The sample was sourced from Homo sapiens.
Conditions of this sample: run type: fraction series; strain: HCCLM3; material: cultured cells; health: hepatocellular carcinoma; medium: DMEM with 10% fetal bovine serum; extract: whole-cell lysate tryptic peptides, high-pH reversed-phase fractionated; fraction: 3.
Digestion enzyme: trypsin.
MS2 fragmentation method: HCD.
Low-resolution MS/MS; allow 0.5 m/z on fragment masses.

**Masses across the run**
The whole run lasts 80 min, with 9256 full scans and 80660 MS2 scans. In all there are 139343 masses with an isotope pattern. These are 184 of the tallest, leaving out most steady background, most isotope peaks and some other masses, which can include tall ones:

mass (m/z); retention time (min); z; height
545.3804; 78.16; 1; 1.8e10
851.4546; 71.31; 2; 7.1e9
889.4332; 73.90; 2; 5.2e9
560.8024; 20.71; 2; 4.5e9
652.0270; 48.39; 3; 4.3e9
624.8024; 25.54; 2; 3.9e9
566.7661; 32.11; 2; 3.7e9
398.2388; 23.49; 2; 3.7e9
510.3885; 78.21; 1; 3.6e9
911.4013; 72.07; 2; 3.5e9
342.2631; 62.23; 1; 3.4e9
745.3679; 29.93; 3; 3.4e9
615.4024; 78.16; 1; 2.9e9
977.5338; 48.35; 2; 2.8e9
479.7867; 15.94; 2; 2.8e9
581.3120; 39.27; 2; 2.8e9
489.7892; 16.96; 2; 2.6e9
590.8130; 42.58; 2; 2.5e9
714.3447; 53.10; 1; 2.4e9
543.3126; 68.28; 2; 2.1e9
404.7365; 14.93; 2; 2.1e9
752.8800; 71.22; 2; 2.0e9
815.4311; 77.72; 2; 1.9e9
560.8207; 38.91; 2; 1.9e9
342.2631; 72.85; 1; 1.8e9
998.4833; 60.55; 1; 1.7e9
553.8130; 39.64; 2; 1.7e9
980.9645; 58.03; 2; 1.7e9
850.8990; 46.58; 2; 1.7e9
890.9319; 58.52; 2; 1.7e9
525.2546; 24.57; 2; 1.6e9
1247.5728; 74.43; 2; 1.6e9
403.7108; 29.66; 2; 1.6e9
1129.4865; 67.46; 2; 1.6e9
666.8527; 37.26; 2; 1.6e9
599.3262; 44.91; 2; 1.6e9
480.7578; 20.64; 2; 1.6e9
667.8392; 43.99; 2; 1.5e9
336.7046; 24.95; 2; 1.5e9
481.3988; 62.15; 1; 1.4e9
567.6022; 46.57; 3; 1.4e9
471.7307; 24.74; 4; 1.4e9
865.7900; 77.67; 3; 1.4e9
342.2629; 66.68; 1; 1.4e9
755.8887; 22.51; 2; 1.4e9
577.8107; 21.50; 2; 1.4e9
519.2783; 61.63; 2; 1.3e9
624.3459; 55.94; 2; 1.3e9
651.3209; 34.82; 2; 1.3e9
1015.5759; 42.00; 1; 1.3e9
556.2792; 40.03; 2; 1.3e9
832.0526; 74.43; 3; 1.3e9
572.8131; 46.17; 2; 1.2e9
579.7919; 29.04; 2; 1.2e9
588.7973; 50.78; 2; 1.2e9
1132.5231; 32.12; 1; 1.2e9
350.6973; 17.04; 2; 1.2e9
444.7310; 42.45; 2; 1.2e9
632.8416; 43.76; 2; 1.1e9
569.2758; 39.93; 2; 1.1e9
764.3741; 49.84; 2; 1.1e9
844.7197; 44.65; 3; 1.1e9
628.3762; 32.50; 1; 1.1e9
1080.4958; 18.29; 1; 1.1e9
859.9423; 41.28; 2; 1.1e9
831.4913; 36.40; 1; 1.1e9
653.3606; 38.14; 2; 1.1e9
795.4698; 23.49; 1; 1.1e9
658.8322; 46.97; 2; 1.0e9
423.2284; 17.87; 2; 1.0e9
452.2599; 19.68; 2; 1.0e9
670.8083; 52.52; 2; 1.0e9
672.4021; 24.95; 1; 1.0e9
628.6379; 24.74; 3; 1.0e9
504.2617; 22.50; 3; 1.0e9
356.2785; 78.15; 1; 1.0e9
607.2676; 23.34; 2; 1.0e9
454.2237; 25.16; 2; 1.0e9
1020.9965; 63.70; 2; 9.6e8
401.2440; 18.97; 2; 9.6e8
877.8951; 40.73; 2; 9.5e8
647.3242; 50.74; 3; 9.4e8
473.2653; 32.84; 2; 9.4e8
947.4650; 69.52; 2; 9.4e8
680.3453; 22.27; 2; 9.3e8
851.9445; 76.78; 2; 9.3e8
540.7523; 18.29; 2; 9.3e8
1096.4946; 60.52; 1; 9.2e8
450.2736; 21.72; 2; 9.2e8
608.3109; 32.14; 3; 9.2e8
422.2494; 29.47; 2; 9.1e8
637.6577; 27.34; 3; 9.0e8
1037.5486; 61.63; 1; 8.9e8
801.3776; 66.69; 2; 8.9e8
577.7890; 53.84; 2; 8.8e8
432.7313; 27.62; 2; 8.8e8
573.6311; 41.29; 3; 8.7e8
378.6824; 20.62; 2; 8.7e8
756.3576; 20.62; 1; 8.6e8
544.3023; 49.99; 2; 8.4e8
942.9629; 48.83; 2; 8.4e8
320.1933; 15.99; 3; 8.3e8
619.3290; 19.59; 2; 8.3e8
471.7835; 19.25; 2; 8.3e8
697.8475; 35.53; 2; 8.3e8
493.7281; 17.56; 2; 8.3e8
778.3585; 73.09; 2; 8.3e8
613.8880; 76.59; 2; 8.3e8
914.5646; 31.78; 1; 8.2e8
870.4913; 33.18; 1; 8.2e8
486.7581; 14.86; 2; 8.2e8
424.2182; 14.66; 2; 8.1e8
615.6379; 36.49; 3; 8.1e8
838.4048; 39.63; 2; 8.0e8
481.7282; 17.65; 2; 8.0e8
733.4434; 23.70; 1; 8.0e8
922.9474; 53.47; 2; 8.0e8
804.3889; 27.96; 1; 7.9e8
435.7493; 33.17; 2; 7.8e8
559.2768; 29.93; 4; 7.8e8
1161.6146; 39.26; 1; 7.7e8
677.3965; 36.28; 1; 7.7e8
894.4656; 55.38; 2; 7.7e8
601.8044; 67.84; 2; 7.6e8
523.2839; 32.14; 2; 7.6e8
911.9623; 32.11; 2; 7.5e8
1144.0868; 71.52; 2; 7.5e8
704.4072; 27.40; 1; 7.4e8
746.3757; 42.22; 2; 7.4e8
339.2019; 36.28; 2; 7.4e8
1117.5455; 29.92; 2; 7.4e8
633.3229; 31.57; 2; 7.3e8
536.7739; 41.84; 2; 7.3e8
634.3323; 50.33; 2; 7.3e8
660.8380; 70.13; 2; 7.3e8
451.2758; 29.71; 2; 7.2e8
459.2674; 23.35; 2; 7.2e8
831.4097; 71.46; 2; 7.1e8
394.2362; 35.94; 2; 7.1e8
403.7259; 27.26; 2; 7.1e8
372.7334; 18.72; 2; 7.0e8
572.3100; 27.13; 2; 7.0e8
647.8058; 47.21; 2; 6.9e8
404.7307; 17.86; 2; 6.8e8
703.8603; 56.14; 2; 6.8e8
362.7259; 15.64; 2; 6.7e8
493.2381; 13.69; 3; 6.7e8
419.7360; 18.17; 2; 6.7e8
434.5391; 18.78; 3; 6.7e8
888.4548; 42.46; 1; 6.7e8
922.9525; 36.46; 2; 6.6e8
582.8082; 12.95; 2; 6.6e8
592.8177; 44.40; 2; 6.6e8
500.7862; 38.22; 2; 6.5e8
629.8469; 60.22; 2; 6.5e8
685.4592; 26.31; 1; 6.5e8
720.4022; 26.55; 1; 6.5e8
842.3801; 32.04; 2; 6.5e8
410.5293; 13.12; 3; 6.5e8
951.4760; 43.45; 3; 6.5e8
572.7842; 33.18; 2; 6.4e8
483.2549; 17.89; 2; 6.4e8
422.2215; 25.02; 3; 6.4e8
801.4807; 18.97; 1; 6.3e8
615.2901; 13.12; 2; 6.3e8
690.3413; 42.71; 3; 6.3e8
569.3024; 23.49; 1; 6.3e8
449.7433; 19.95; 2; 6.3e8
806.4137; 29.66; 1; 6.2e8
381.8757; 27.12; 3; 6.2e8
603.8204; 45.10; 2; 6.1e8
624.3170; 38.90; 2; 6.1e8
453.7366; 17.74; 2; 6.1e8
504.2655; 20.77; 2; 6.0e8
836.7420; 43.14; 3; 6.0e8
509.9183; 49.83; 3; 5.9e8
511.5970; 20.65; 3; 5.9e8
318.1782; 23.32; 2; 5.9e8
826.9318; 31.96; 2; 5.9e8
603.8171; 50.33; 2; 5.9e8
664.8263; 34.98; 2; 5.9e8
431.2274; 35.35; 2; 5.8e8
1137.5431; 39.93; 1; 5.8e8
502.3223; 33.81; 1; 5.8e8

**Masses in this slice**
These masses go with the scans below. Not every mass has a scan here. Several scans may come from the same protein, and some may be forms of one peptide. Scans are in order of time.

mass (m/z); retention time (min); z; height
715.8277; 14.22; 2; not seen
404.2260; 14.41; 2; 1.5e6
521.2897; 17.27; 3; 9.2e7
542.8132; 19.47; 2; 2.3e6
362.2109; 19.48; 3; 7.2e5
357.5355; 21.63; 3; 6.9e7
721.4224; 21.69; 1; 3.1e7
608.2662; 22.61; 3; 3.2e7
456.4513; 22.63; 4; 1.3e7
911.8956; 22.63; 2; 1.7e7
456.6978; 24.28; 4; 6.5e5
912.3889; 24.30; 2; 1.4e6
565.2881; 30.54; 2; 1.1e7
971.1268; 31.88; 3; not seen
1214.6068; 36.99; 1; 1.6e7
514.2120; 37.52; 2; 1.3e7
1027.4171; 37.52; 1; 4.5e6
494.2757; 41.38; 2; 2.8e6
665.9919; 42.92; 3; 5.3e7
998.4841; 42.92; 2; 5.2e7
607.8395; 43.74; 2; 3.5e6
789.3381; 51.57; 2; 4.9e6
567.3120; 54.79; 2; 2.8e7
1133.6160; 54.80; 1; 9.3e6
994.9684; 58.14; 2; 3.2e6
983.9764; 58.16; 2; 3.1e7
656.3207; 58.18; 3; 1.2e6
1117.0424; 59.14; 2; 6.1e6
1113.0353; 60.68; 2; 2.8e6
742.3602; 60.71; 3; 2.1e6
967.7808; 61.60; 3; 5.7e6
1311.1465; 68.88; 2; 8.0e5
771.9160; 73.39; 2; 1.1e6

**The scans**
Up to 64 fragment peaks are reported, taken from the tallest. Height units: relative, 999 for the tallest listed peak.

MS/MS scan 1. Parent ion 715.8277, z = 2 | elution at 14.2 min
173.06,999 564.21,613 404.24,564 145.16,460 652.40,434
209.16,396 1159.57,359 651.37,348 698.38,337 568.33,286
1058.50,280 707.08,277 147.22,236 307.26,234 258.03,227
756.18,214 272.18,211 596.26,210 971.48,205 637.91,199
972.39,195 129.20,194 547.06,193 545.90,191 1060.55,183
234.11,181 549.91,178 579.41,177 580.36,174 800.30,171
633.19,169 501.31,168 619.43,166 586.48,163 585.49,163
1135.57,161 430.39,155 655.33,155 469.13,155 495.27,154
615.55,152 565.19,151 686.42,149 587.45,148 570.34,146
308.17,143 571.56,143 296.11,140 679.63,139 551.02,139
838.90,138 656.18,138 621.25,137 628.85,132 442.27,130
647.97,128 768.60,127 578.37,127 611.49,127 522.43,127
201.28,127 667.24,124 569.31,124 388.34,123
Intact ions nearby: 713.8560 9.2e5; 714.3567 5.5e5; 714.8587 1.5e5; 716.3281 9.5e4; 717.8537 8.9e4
Peak assignments: 147.22 [y(1)], 307.26 [y(2)], 404.24 [y(3)], 564.21 [y(4)], 800.30 [y(6)], 971.48 [y(8)], 1058.50 [y(9)], 1159.57 [y(10)], 173.06 [b(2)], 272.18 [b(3)], 129.20 [y(1)-H2O], 442.27 [b(5)-H2O], 145.16 [a(2)], 707.08 [precursor-H2O 2+], 565.19 [y(4) 13C]
Candidate: TAVTSGNHVC[+57.0215]PC[+57.0215]K, 0.99
Protein: Zinc finger protein 292 (ZNF292, O60281)

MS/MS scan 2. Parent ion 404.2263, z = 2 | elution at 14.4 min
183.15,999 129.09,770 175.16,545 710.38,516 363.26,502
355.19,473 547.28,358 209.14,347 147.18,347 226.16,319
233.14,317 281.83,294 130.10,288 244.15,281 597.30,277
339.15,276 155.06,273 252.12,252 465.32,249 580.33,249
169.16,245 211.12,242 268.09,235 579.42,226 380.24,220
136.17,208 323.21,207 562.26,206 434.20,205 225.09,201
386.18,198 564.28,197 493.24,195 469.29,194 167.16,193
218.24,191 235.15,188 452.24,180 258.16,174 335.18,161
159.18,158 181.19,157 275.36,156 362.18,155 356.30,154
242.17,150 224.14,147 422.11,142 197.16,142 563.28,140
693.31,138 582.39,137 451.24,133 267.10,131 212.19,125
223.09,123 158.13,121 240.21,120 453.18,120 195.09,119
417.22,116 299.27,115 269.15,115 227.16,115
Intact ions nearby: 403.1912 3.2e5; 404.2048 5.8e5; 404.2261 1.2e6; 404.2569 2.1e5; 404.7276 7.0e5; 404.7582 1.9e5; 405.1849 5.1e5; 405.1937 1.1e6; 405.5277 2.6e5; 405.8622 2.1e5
Peak assignments: 147.18 [y(1)], 218.24 [y(2)], 355.19 [y(3)], 469.29 [y(4)], 235.15 [y(4) 2+], 597.30 [y(5)], 299.27 [y(5) 2+], 710.38 [y(6)], 211.12 [b(2)], 339.15 [b(3)], 129.09 [y(1)-H2O], 452.24 [y(4)-NH3], 693.31 [y(6)-NH3], 183.15 [a(2)], 356.30 [y(3) 13C]
Candidate: PLQNHAK, 0.99
Protein: LINE-1 retrotransposable element ORF1 protein (L1RE1, Q9UN81)

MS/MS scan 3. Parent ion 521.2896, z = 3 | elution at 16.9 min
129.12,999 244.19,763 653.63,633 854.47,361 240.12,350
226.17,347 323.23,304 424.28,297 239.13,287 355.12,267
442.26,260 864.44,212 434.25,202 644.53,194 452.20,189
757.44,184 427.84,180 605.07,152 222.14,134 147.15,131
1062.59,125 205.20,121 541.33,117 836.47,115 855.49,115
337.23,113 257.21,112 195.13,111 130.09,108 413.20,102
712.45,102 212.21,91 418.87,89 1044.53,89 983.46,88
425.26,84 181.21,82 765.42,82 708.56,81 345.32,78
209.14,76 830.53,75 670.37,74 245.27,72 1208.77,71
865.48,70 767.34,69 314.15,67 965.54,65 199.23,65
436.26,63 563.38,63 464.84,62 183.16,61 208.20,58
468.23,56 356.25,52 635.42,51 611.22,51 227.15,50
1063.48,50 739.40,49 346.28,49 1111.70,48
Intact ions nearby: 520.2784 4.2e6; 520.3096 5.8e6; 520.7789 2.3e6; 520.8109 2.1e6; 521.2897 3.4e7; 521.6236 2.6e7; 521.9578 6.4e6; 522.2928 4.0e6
Peak assignments: 147.15 [y(1)], 611.22 [y(11) 2+], 442.26 [b(10) 2+], 129.12 [b(2) or y(1)-H2O], 257.21 [a(3) or b(6) 2+], 708.56 [b(14) 2+ or y(13)-H2O 2+]
Candidate: GARGGNLVTGTQRFK, 0.50 or AGKPPGAEPPSAAAKGR, 0.20
Another sequence also explains some of the peaks.
Protein: Protein KHNYN (KHNYN, O15037), if the peptide is right

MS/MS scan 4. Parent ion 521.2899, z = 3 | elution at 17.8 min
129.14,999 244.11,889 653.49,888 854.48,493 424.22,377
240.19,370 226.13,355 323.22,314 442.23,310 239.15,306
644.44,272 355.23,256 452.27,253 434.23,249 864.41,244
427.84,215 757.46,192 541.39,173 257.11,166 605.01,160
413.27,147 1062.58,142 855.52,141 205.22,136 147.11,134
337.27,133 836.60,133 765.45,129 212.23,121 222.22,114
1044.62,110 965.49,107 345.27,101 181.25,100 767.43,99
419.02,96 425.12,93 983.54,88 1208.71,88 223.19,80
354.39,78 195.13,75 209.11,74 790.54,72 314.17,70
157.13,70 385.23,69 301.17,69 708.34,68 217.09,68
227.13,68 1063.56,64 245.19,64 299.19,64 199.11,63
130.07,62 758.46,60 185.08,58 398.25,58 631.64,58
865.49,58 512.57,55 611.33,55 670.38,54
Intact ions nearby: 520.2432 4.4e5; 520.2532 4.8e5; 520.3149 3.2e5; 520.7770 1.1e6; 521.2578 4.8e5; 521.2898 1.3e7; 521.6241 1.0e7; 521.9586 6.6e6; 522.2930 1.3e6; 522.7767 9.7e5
Peak assignments: 147.11 [y(1)], 226.13 [y(3) 2+], 442.23 [b(10) 2+], 354.39 [b(8)-H2O 2+], 129.14 [b(2) or y(1)-H2O], 257.11 [a(3) or b(6) 2+]
Candidate: GARGGNLVTGTQRFK, 0.60 or AGKPPGAEPPSAAAKGR, 0.15
Another sequence also explains some of the peaks.
Protein: Protein KHNYN (KHNYN, O15037), if the peptide is right

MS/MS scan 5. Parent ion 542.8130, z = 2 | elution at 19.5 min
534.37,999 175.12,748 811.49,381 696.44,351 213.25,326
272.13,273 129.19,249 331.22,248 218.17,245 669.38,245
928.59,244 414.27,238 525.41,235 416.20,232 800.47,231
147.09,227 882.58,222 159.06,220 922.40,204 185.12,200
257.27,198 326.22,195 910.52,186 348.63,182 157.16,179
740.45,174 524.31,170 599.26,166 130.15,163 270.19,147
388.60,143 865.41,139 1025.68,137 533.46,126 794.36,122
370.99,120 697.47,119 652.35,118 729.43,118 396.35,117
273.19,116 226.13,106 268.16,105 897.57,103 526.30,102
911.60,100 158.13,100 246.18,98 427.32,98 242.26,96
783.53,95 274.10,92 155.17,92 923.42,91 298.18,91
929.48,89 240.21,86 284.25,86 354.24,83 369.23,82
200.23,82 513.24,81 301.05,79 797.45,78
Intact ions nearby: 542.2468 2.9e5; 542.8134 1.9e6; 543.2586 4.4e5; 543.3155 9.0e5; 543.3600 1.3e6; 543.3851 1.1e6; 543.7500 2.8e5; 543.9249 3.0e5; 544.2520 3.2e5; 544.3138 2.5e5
Peak assignments: 175.12 [y(1)], 416.20 [y(4)], 729.43 [y(7)], 800.47 [y(8)], 928.59 [y(9)], 427.32 [b(4)], 669.38 [b(6)], 740.45 [b(7)], 811.49 [b(8)], 910.52 [b(9)], 157.16 [y(1)-H2O], 268.16 [b(2)-NH3], 652.35 [b(6)-NH3], 129.19 [a(1)], 257.27 [a(2)], 911.60 [b(9) 13C], 929.48 [y(9) 13C]
Candidate: RQAALEAAVR, 0.99
Protein: Protein Shroom1 (SHROOM1, Q2M3G4)

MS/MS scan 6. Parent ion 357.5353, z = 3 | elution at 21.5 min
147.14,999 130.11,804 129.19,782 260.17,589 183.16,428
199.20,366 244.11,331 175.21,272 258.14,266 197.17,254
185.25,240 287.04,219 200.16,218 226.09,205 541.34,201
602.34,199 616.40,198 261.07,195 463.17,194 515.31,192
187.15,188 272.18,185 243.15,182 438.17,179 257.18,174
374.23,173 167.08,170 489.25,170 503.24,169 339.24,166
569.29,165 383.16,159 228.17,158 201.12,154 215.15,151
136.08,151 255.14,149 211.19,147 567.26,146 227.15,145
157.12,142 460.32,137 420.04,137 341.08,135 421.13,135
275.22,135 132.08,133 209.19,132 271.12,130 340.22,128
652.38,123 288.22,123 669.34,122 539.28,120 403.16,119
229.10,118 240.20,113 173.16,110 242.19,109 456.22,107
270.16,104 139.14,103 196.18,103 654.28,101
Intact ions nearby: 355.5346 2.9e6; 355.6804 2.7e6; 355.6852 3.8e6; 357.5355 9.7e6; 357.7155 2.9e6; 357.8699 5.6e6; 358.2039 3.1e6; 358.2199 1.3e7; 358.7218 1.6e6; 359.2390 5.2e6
Peak assignments: 147.14 [y(1)], 374.23 [y(3)], 569.29 [b(5)], 129.19 [y(1)-H2O], 130.11 [y(1)-NH3], 215.15 [a(2)]
Candidate: QNPTKGALNK, 0.30
Protein: Zinc finger MYM-type protein 2 (ZMYM2, Q9UBW7), if the peptide is right

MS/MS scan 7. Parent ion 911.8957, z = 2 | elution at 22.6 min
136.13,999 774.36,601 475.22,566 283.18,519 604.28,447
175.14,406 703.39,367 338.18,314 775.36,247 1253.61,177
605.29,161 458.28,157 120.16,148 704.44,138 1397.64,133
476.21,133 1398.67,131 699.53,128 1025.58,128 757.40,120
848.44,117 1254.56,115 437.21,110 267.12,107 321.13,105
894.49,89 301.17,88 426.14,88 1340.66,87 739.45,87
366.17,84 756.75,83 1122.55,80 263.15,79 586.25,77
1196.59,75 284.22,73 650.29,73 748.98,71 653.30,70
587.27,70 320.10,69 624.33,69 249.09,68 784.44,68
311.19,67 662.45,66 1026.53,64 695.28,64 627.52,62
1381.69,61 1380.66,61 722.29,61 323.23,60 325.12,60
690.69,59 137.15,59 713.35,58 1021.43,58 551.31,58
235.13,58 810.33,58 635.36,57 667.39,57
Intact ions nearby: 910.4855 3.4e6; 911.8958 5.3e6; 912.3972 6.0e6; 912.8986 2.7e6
Peak assignments: 175.14 [y(1)], 338.18 [y(2)], 475.22 [y(3)], 604.28 [y(4)], 703.39 [y(5)], 774.36 [y(6)], 1025.58 [y(8)], 1196.59 [y(10)], 1253.61 [y(11)], 627.52 [y(11) 2+], 1340.66 [y(12)], 1397.64 [y(13)], 699.53 [y(13) 2+], 756.75 [y(14) 2+], 311.19 [b(2)], 426.14 [b(3)], 320.10 [y(2)-H2O], 321.13 [y(2)-NH3], 458.28 [y(3)-NH3], 586.25 [y(4)-H2O], 757.40 [y(6)-NH3], 1122.55 [y(9)-NH3], 1380.66 [y(13)-NH3], 283.18 [a(2)], 1021.43 [a(10)], 894.49 [y(7)-NH3 or b(9)-H2O], 120.16 [imm F], 476.21 [y(3) 13C], 605.29 [y(4) 13C], 704.44 [y(5) 13C], 775.36 [y(6) 13C], 1026.53 [y(8) 13C], 1254.56 [y(11) 13C], 1381.69 [y(13)-NH3 13C], 1398.67 [y(13) 13C]
Candidate: YFDGSGGNNHAVEHYR, 0.99
Protein: Ubiquitin carboxyl-terminal hydrolase 5 (USP5, P45974)

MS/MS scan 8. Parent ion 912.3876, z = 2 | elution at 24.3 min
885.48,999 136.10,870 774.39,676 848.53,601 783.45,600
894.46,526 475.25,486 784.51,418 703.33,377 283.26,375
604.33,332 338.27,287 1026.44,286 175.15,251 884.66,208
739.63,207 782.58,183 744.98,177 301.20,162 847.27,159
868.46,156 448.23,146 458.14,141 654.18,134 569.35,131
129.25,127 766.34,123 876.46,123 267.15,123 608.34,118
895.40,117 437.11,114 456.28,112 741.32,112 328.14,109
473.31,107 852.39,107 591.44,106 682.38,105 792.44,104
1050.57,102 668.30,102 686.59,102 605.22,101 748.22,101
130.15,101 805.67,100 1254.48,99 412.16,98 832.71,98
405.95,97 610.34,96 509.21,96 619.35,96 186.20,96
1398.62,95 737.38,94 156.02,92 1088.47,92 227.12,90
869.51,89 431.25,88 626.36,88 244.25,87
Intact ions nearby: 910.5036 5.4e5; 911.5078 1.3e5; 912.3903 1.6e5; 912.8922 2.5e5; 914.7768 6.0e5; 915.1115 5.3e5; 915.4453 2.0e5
Compared with scan 7, the neutral mass is about 0.98 Da heavier. The peaks in common include scan 7's y(1), y(2), y(3), y(4), y(5) and y(6).
Peak assignments: 175.15 [y(1)], 338.27 [y(2)], 475.25 [y(3)], 604.33 [y(4)], 703.33 [y(5)], 774.39 [y(6)], 1026.44 [y(8)], 1254.48 [y(11)], 1398.62 [y(13)], 894.46 [y(7)-NH3], 283.26 [a(2)], 605.22 [y(4) 13C], 895.40 [y(7)-NH3 13C]
Candidate: YFDGSGGNN[+0.9840]HAVEHYR, 0.90 or YFDGSGGN[+0.9840]NHAVEHYR, 0.05
Same sequence; the site is what is uncertain.
Protein: Ubiquitin carboxyl-terminal hydrolase 5 (USP5, P45974)

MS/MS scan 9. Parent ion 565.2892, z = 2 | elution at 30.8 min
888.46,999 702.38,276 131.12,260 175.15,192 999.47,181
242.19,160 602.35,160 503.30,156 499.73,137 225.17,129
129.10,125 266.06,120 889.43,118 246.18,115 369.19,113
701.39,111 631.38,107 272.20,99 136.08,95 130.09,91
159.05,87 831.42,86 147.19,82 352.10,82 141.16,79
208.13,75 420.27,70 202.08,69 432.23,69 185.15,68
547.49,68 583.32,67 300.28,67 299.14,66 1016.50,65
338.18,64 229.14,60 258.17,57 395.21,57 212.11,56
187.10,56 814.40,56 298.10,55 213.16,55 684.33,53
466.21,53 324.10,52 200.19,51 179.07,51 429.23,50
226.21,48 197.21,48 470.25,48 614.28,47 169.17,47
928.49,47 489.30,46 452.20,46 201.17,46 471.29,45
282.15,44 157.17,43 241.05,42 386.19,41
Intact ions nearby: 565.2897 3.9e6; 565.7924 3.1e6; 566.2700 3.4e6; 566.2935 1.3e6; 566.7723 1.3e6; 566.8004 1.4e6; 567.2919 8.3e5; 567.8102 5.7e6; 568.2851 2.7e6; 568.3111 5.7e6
Peak assignments: 175.15 [y(1)], 246.18 [y(2)], 432.23 [y(3)], 503.30 [y(4)], 631.38 [y(5)], 702.38 [y(6)], 831.42 [y(7)], 888.46 [y(8)], 1016.50 [y(9)], 242.19 [b(2)], 299.14 [b(3)], 157.17 [y(1)-H2O], 229.14 [y(2)-NH3], 614.28 [y(5)-NH3], 814.40 [y(7)-NH3], 999.47 [y(9)-NH3], 499.73 [y(9)-H2O 2+], 225.17 [b(2)-NH3], 282.15 [b(3)-NH3], 159.05 [imm W], 889.43 [y(8) 13C]
Candidate: LQGEAQAWAR, 0.99
Protein: Protein Shroom1 (SHROOM1, Q2M3G4)

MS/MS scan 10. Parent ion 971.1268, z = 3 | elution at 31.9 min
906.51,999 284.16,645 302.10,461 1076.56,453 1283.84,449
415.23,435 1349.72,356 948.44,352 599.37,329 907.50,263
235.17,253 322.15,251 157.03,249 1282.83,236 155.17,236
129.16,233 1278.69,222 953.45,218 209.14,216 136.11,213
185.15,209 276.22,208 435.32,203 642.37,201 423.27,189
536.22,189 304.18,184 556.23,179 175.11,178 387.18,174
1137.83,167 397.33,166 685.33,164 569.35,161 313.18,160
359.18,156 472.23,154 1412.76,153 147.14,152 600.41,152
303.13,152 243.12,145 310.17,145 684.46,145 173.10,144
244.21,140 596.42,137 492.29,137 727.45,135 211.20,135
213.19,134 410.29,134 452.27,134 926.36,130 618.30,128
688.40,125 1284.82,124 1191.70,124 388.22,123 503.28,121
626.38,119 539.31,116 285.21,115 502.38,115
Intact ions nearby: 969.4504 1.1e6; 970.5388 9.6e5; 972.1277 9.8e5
Peak assignments: 175.11 [y(1)], 688.40 [y(7)], 948.44 [y(9)], 1076.56 [y(10)], 596.42 [y(11) 2+], 1278.69 [y(12)], 1349.72 [y(13)], 1412.76 [y(28) 2+], 185.15 [b(2)], 397.33 [b(4)], 536.22 [b(11) 2+], 1191.70 [y(11) or b(24) 2+], 136.11 [imm Y]
Candidate: SPPDPHASQGPPASVHASDQPYGTGLGQR, 0.90
Protein: Protein Shroom1 (SHROOM1, Q2M3G4)

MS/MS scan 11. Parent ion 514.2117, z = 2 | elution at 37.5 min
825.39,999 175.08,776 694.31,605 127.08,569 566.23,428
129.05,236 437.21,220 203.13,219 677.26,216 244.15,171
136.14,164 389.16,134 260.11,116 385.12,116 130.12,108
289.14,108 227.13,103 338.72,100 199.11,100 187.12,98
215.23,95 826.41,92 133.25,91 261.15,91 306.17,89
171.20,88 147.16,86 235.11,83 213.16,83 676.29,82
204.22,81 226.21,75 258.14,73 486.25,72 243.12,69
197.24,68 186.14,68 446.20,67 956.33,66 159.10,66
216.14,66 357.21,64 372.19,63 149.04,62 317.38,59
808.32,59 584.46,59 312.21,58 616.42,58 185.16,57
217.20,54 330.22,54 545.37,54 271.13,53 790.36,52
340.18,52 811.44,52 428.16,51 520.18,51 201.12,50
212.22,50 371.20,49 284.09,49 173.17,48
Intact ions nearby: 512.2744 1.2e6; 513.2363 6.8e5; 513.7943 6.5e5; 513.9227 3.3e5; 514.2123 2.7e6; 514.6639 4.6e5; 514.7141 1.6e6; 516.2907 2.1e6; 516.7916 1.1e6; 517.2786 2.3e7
Peak assignments: 437.21 [y(3)], 566.23 [y(4)], 694.31 [y(5)], 825.39 [y(6)], 956.33 [y(7)], 203.13 [b(2)], 289.14 [y(2)-NH3], 676.29 [y(5)-H2O], 677.26 [y(5)-NH3], 338.72 [y(5)-H2O 2+], 808.32 [y(6)-NH3], 185.16 [b(2)-H2O], 175.08 [y(1) or a(2)], 306.17 [y(2) or a(3)], 826.41 [y(6) 13C]
Candidate: AMMQEMMR, 0.99
Protein: Ubiquilin-1 (UBQLN1, Q9UMX0) (or a close relative)

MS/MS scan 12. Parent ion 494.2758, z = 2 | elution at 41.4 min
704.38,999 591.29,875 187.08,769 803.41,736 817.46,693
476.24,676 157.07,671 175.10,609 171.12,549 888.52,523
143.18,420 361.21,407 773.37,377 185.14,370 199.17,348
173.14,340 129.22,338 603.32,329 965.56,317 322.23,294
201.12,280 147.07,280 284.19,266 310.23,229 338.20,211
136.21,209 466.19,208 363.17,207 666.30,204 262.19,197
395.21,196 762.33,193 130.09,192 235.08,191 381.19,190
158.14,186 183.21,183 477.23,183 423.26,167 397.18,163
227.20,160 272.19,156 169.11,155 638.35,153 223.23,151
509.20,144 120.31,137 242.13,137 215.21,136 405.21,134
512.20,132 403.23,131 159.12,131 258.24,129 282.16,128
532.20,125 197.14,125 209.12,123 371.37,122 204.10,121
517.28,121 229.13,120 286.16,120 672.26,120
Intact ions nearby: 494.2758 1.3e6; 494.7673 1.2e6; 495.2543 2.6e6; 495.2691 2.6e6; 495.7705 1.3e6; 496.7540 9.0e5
Peak assignments: 175.10 [y(1)], 361.21 [y(3)], 476.24 [y(4)], 591.29 [y(5)], 704.38 [y(6)], 817.46 [y(7)], 888.52 [y(8)], 171.12 [b(2)], 284.19 [b(3)], 397.18 [b(4)], 512.20 [b(5)], 157.07 [y(1)-H2O], 143.18 [a(2)], 477.23 [y(4) 13C]
Candidate: VALLDDSVR, 0.99
Protein: Aladin (AAAS, Q9NRG9)

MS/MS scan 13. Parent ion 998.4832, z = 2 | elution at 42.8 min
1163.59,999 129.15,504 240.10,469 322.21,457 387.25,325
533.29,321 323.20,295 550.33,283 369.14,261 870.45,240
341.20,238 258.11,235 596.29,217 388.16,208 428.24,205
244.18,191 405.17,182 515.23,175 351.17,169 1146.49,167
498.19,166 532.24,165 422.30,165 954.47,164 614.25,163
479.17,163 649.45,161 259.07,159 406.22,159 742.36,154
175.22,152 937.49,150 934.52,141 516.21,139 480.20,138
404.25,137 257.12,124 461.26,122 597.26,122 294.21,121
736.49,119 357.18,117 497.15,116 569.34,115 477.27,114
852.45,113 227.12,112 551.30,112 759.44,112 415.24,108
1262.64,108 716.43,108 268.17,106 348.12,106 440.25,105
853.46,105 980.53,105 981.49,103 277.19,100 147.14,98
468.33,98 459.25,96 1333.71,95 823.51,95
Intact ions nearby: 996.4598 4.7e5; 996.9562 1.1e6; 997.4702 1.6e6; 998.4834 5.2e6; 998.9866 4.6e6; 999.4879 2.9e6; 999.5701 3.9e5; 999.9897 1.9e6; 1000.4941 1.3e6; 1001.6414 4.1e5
Peak assignments: 147.14 [y(1)], 294.21 [y(2)], 422.30 [y(3)], 550.33 [y(4)], 649.45 [y(5)], 736.49 [y(6)], 823.51 [y(7)], 937.49 [y(8)], 1163.59 [y(10)], 1262.64 [y(11)], 1333.71 [y(12)], 258.11 [b(2)], 387.25 [b(3)], 516.21 [b(4)], 129.15 [y(1)-H2O], 277.19 [y(2)-NH3], 404.25 [y(3)-H2O], 532.24 [y(4)-H2O], 533.29 [y(4)-NH3], 240.10 [b(2)-H2O], 369.14 [b(3)-H2O], 498.19 [b(4)-H2O], 716.43 [b(6)-H2O], 551.30 [y(4) 13C]
Candidate: EKEEFAVPENSSVQQFK, 0.99
Protein: Ubiquilin-1 (UBQLN1, Q9UMX0) (or a close relative)

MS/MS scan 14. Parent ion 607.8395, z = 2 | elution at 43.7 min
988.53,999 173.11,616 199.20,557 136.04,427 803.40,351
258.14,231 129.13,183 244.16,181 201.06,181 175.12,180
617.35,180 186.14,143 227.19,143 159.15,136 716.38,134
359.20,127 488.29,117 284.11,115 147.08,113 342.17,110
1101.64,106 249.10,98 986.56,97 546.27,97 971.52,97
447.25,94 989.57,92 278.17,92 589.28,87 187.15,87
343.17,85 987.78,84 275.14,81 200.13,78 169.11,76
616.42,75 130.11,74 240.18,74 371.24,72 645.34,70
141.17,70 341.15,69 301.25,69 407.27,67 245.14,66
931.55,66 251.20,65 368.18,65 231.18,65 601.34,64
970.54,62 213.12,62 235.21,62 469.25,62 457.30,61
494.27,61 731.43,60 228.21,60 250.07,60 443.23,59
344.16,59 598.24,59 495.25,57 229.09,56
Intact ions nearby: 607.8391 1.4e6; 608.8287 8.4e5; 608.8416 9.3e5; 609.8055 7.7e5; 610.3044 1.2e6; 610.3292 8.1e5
Peak assignments: -
Candidate: none found

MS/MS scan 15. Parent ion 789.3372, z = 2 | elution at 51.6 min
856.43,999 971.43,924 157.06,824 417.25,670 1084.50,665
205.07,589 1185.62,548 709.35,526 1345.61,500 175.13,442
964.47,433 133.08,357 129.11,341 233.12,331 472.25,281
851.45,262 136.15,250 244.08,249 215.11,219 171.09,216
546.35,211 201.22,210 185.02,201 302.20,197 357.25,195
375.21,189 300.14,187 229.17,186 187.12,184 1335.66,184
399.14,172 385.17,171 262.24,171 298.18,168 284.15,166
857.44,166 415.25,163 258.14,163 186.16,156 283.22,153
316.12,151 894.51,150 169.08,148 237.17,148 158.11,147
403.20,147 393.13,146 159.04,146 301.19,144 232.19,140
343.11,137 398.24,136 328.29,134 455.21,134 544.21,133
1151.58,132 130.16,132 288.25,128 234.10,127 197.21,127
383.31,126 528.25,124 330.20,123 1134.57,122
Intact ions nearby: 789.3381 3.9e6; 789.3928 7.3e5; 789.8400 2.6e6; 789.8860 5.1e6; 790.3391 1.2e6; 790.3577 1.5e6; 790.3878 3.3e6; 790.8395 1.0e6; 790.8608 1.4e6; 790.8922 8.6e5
Peak assignments: 175.13 [y(1)], 232.19 [y(2)], 417.25 [y(4)], 546.35 [y(5)], 709.35 [y(6)], 856.43 [y(7)], 971.43 [y(8)], 1084.50 [y(9)], 1185.62 [y(10)], 1345.61 [y(11)], 233.12 [b(2)], 393.13 [b(3)], 157.06 [y(1)-H2O], 399.14 [y(4)-H2O], 528.25 [y(5)-H2O], 375.21 [b(3)-H2O], 851.45 [b(7)-H2O], 205.07 [a(2)], 215.11 [b(2)-H2O or y(2)-NH3], 136.15 [imm Y], 857.44 [y(7) 13C]
Candidate: TMC[+57.0215]TLDFYEGQGR, 0.99
Protein: Uridine phosphorylase 1 (UPP1, Q16831)

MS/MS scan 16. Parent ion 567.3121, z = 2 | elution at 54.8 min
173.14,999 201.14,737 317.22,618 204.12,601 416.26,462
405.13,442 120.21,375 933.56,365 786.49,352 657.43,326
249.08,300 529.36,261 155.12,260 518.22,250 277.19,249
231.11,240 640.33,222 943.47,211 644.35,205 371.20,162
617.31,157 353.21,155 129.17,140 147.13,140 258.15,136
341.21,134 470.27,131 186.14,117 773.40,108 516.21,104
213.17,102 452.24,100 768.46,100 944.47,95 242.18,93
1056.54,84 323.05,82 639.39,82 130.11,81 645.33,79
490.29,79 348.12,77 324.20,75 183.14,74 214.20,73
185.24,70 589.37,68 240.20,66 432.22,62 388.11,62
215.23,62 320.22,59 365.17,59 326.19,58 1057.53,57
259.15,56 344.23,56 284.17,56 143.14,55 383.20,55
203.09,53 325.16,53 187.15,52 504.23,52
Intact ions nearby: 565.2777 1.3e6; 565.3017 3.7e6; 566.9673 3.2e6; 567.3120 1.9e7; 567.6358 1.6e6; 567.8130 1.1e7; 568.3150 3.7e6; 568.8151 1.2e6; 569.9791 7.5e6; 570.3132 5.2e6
Peak assignments: 147.13 [y(1)], 204.12 [y(2)], 317.22 [y(3)], 416.26 [y(4)], 529.36 [y(5)], 657.43 [y(6)], 786.49 [y(7)], 933.56 [y(8)], 201.14 [b(2)], 348.12 [b(3)], 129.17 [y(1)-H2O], 186.14 [y(2)-H2O], 639.39 [y(6)-H2O], 640.33 [y(6)-NH3], 768.46 [y(7)-H2O], 183.14 [b(2)-H2O], 173.14 [a(2)], 320.22 [a(3)], 120.21 [imm F]
Candidate: AEFEQIVLGK, 0.99
Protein: Uridine phosphorylase 1 (UPP1, Q16831)

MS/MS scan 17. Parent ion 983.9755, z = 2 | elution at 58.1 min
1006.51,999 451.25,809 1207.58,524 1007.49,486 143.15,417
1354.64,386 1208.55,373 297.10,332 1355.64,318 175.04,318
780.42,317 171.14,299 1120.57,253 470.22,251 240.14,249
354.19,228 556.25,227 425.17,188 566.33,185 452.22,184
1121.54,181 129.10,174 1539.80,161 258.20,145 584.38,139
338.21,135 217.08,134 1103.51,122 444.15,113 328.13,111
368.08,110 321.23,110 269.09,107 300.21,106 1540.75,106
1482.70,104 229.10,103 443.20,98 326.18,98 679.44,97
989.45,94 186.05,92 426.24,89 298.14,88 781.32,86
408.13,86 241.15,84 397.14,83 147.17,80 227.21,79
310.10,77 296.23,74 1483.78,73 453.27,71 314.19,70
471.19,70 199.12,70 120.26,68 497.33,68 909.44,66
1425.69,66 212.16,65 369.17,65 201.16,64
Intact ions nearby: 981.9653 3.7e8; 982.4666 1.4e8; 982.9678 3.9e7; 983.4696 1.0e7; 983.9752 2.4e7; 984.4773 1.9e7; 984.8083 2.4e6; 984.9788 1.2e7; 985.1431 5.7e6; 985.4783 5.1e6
Peak assignments: 175.04 [y(1)], 338.21 [y(2)], 451.25 [y(3)], 566.33 [y(4)], 679.44 [y(5)], 780.42 [y(6)], 909.44 [y(7)], 1006.51 [y(8)], 1120.57 [y(9)], 1207.58 [y(10)], 1354.64 [y(11)], 1425.69 [y(12)], 1482.70 [y(13)], 1539.80 [y(14)], 171.14 [b(2)], 300.21 [b(3)], 321.23 [y(2)-NH3], 989.45 [y(8)-NH3], 1103.51 [y(9)-NH3], 143.15 [a(2)], 120.26 [imm F], 452.22 [y(3) 13C], 781.32 [y(6) 13C], 1007.49 [y(8) 13C], 1121.54 [y(9) 13C], 1208.55 [y(10) 13C], 1355.64 [y(11) 13C], 1483.78 [y(13) 13C], 1540.75 [y(14) 13C]
Candidate: AVEQGGAFSNPETLDLYR, 0.99
Protein: Acetoacetyl-CoA synthetase (AACS, Q86V21)

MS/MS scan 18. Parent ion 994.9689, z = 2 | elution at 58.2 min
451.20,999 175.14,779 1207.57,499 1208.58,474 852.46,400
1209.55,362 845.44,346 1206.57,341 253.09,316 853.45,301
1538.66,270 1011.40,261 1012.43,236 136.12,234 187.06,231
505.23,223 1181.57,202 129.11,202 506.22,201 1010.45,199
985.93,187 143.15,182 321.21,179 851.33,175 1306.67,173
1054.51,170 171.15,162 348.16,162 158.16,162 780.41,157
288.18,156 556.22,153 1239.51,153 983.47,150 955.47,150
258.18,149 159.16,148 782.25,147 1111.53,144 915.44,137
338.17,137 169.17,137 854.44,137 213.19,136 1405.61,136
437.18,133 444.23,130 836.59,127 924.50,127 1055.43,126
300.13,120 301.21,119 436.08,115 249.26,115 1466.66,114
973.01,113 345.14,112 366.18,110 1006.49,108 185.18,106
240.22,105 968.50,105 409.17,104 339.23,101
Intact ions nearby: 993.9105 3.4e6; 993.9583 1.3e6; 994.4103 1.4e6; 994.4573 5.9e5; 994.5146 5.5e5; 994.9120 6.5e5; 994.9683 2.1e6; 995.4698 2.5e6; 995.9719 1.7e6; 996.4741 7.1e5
Peak assignments: -
Candidate: not identified

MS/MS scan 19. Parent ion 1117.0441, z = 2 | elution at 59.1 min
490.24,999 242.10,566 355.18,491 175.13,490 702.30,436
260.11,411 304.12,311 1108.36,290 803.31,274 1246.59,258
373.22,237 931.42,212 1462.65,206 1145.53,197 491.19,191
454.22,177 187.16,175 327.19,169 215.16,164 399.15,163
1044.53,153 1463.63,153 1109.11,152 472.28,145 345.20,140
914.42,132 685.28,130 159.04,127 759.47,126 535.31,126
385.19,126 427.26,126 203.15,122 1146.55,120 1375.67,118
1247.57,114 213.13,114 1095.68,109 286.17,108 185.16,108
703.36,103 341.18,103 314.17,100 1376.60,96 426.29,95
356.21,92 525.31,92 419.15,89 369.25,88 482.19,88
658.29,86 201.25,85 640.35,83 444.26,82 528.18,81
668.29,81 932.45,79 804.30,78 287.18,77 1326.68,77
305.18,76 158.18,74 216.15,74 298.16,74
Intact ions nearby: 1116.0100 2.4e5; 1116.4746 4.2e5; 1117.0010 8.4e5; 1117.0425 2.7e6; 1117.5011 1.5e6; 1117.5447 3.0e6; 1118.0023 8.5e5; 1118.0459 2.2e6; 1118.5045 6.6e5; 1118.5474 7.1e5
Peak assignments: 175.13 [y(1)], 304.12 [y(2)], 490.24 [y(4)], 702.30 [y(6)], 803.31 [y(7)], 931.42 [y(8)], 1044.53 [y(9)], 1145.53 [y(10)], 1246.59 [y(11)], 1375.67 [y(12)], 1462.65 [y(13)], 159.04 [b(2)], 260.11 [b(3)], 373.22 [b(4)], 472.28 [b(5)], 658.29 [b(7)], 158.18 [y(1)-NH3], 286.17 [y(2)-H2O], 685.28 [y(6)-NH3], 914.42 [y(8)-NH3], 242.10 [b(3)-H2O], 355.18 [b(4)-H2O], 454.22 [b(5)-H2O], 525.31 [b(6)-H2O], 640.35 [b(7)-H2O], 345.20 [a(4)], 444.26 [a(5)], 1108.36 [precursor-H2O 2+], 356.21 [b(4)-H2O 13C], 491.19 [y(4) 13C], 703.36 [y(6) 13C], 804.30 [y(7) 13C], 932.45 [y(8) 13C], 1146.55 [y(10) 13C], 1247.57 [y(11) 13C], 1376.60 [y(12) 13C], 1463.63 [y(13) 13C]
Candidate: SATIVADLSETTIQTPDGEER, 0.99
Protein: Aladin (AAAS, Q9NRG9)

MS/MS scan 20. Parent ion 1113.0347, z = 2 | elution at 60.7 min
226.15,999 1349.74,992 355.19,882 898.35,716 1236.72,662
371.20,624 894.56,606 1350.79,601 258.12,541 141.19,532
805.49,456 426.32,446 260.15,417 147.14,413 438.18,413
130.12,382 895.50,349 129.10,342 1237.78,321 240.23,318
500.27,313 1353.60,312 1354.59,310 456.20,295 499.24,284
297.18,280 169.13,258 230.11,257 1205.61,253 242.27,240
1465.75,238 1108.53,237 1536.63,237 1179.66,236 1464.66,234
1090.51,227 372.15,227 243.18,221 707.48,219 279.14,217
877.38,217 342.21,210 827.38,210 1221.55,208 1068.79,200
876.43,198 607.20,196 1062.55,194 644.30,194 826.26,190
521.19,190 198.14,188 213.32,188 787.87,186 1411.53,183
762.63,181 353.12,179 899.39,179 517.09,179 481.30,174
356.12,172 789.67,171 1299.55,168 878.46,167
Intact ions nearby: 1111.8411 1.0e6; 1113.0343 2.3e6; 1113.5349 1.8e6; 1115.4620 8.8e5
Peak assignments: 147.14 [y(1)], 260.15 [y(2)], 1179.66 [y(10)], 1236.72 [y(11)], 1349.74 [y(12)], 1464.66 [y(13)], 169.13 [b(2)], 297.18 [b(3)], 426.32 [b(4)], 876.43 [b(8)], 1353.60 [b(13)], 129.10 [y(1)-H2O], 130.12 [y(1)-NH3], 242.27 [y(2)-H2O], 500.27 [y(4)-NH3], 279.14 [b(3)-H2O], 141.19 [a(2)], 499.24 [a(5)], 1237.78 [y(11) 13C], 1350.79 [y(12) 13C], 1354.59 [b(13) 13C], 1465.75 [y(13) 13C]
Candidate: APQETYADIGGLDNQIQEIK + a sodium ion in place of a proton (+21.982 Da) (site open), 0.90
Protein: 26S proteasome regulatory subunit 4 (PSMC1, P62191)

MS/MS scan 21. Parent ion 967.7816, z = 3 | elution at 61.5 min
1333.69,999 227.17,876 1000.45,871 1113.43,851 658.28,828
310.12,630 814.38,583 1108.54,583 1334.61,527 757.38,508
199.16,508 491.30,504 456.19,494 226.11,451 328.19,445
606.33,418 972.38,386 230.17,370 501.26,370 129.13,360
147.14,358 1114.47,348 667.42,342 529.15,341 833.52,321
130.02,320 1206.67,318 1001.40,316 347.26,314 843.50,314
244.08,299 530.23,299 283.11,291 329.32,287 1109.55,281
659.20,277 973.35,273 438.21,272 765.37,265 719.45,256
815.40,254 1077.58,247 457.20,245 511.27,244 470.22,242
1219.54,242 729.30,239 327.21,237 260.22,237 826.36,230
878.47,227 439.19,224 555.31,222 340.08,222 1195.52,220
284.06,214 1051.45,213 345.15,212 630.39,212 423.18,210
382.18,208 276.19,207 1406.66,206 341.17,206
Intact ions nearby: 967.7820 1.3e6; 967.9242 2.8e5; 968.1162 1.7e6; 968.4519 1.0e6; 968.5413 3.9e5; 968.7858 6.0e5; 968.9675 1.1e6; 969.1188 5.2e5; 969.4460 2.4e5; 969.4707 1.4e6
Peak assignments: 147.14 [y(1)], 260.22 [y(2)], 347.26 [y(3)], 491.30 [y(5)], 606.33 [y(6)], 719.45 [y(7)], 1051.45 [y(10)], 1108.54 [y(11)], 1333.69 [y(13)], 667.42 [y(13) 2+], 529.15 [b(4)], 658.28 [b(5)], 757.38 [b(6)], 814.38 [b(7)], 1000.45 [b(8)], 1113.43 [b(9)], 129.13 [y(1)-H2O], 1219.54 [y(12)-NH3], 511.27 [b(4)-H2O], 729.30 [a(6)], 833.52 [y(8) or b(14) 2+], 659.20 [b(5) 13C], 1001.40 [b(8) 13C], 1109.55 [y(11) 13C], 1114.47 [b(9) 13C], 1334.61 [y(13) 13C]
Candidate: FEDHEVGWLPETQPQGSMNLDSGSLK, 0.99
Protein: Protein Shroom1 (SHROOM1, Q2M3G4)

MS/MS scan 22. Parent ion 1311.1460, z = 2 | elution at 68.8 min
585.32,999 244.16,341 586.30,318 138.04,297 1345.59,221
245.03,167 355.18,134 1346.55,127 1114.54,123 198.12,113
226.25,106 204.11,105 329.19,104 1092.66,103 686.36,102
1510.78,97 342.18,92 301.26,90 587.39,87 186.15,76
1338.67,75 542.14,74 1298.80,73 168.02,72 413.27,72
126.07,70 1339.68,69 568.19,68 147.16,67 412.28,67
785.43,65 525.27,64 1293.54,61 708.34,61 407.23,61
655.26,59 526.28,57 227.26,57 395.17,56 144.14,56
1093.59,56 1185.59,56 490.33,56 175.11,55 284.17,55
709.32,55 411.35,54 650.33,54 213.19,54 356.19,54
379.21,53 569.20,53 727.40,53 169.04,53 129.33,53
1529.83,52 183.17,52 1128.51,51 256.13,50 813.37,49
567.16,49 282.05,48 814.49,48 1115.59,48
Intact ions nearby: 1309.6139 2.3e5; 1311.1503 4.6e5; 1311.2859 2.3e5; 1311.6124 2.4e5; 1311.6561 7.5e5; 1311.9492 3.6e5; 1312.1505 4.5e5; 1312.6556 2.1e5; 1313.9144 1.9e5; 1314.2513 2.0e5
Peak assignments: -
Candidate: unassigned

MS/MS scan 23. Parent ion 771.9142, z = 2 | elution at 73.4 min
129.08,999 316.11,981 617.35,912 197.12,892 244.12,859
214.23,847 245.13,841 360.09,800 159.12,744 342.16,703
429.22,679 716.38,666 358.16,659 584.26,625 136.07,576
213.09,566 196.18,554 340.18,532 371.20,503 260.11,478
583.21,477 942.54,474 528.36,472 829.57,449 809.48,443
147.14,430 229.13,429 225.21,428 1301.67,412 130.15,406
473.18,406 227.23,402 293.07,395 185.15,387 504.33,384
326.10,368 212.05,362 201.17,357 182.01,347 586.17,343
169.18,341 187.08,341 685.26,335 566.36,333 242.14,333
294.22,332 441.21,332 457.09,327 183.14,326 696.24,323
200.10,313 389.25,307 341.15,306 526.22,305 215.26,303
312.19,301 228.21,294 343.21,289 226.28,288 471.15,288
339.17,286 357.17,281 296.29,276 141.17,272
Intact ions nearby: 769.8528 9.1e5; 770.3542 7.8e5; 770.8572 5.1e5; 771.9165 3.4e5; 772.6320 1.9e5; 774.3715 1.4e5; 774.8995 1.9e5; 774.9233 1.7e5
Peak assignments: 147.14 [y(1)], 260.11 [y(2)], 389.25 [y(3)], 504.33 [y(4)], 617.35 [y(5)], 716.38 [y(6)], 829.57 [y(7)], 942.54 [y(8)], 1301.67 [y(11)], 242.14 [b(2)], 357.17 [b(3)], 129.08 [y(1)-H2O], 339.17 [b(3)-H2O], 583.21 [b(5)-H2O], 214.23 [a(2)]
Candidate: QLDEDLLVLDELK, 0.99
Protein: Zinc finger MYM-type protein 2 (ZMYM2, Q9UBW7)

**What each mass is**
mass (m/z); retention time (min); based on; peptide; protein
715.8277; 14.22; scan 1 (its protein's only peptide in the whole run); TAVTSGNHVC[+57.0215]PC[+57.0215]K; ZNF292 (rests on one peptide)
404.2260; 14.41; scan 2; PLQNHAK; L1RE1
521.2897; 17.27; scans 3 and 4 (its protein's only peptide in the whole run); GARGGNLVTGTQRFK (uncertain); KHNYN, if the peptide is right (rests on one peptide)
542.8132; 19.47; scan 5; RQAALEAAVR; SHROOM1
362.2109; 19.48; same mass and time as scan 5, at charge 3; RQAALEAAVR; SHROOM1
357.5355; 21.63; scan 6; QNPTKGALNK (only a guess); ZMYM2, if the peptide is right
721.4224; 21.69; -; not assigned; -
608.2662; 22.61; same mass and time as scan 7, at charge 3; YFDGSGGNNHAVEHYR; USP5
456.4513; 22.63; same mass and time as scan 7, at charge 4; YFDGSGGNNHAVEHYR; USP5
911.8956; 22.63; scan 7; YFDGSGGNNHAVEHYR; USP5
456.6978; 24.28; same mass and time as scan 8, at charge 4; YFDGSGGNN[+0.9840]HAVEHYR (site uncertain); USP5
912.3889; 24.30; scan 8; YFDGSGGNN[+0.9840]HAVEHYR (site uncertain); USP5
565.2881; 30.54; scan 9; LQGEAQAWAR; SHROOM1
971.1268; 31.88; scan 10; SPPDPHASQGPPASVHASDQPYGTGLGQR; SHROOM1
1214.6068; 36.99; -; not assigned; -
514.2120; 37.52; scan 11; AMMQEMMR; UBQLN1 (or a close relative)
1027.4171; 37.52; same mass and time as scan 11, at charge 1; AMMQEMMR; UBQLN1 (or a close relative)
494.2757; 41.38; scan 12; VALLDDSVR; AAAS
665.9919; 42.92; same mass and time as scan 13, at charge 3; EKEEFAVPENSSVQQFK; UBQLN1 (or a close relative)
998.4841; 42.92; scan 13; EKEEFAVPENSSVQQFK; UBQLN1 (or a close relative)
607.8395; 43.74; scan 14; not assigned; -
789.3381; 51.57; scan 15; TMC[+57.0215]TLDFYEGQGR; UPP1
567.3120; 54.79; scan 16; AEFEQIVLGK; UPP1
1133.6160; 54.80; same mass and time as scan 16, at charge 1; AEFEQIVLGK; UPP1
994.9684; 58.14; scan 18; not assigned; -
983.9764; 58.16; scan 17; AVEQGGAFSNPETLDLYR; AACS
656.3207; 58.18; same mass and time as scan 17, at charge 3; AVEQGGAFSNPETLDLYR; AACS
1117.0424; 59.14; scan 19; SATIVADLSETTIQTPDGEER; AAAS
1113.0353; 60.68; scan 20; APQETYADIGGLDNQIQEIK with a sodium ion in place of a proton (+21.982 Da); the site is not settled; PSMC1
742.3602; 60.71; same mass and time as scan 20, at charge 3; APQETYADIGGLDNQIQEIK with a sodium ion in place of a proton (+21.982 Da); the site is not settled; PSMC1
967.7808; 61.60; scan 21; FEDHEVGWLPETQPQGSMNLDSGSLK; SHROOM1
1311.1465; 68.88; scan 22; not assigned; -
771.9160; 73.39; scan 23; QLDEDLLVLDELK; ZMYM2

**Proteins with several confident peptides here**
- Scans 5, 9, 10 and 21: 4 peptides of Protein Shroom1 (SHROOM1, Q2M3G4). These scans cover residues 268-293, 401-429 and 672-691 of its 852 residues.
- Scans 11 and 13: 2 peptides of Ubiquilin-1 (UBQLN1, Q9UMX0). These scans cover residues 46-62 and 246-253 of its 589 residues. Each could also come from a close relative.
- Scans 12 and 19: 2 peptides of Aladin (AAAS, Q9NRG9). These scans cover residues 168-176 and 374-394 of its 546 residues.
- Scans 15 and 16: 2 peptides of Uridine phosphorylase 1 (UPP1, Q16831). These scans cover residues 165-174 and 207-219 of its 310 residues.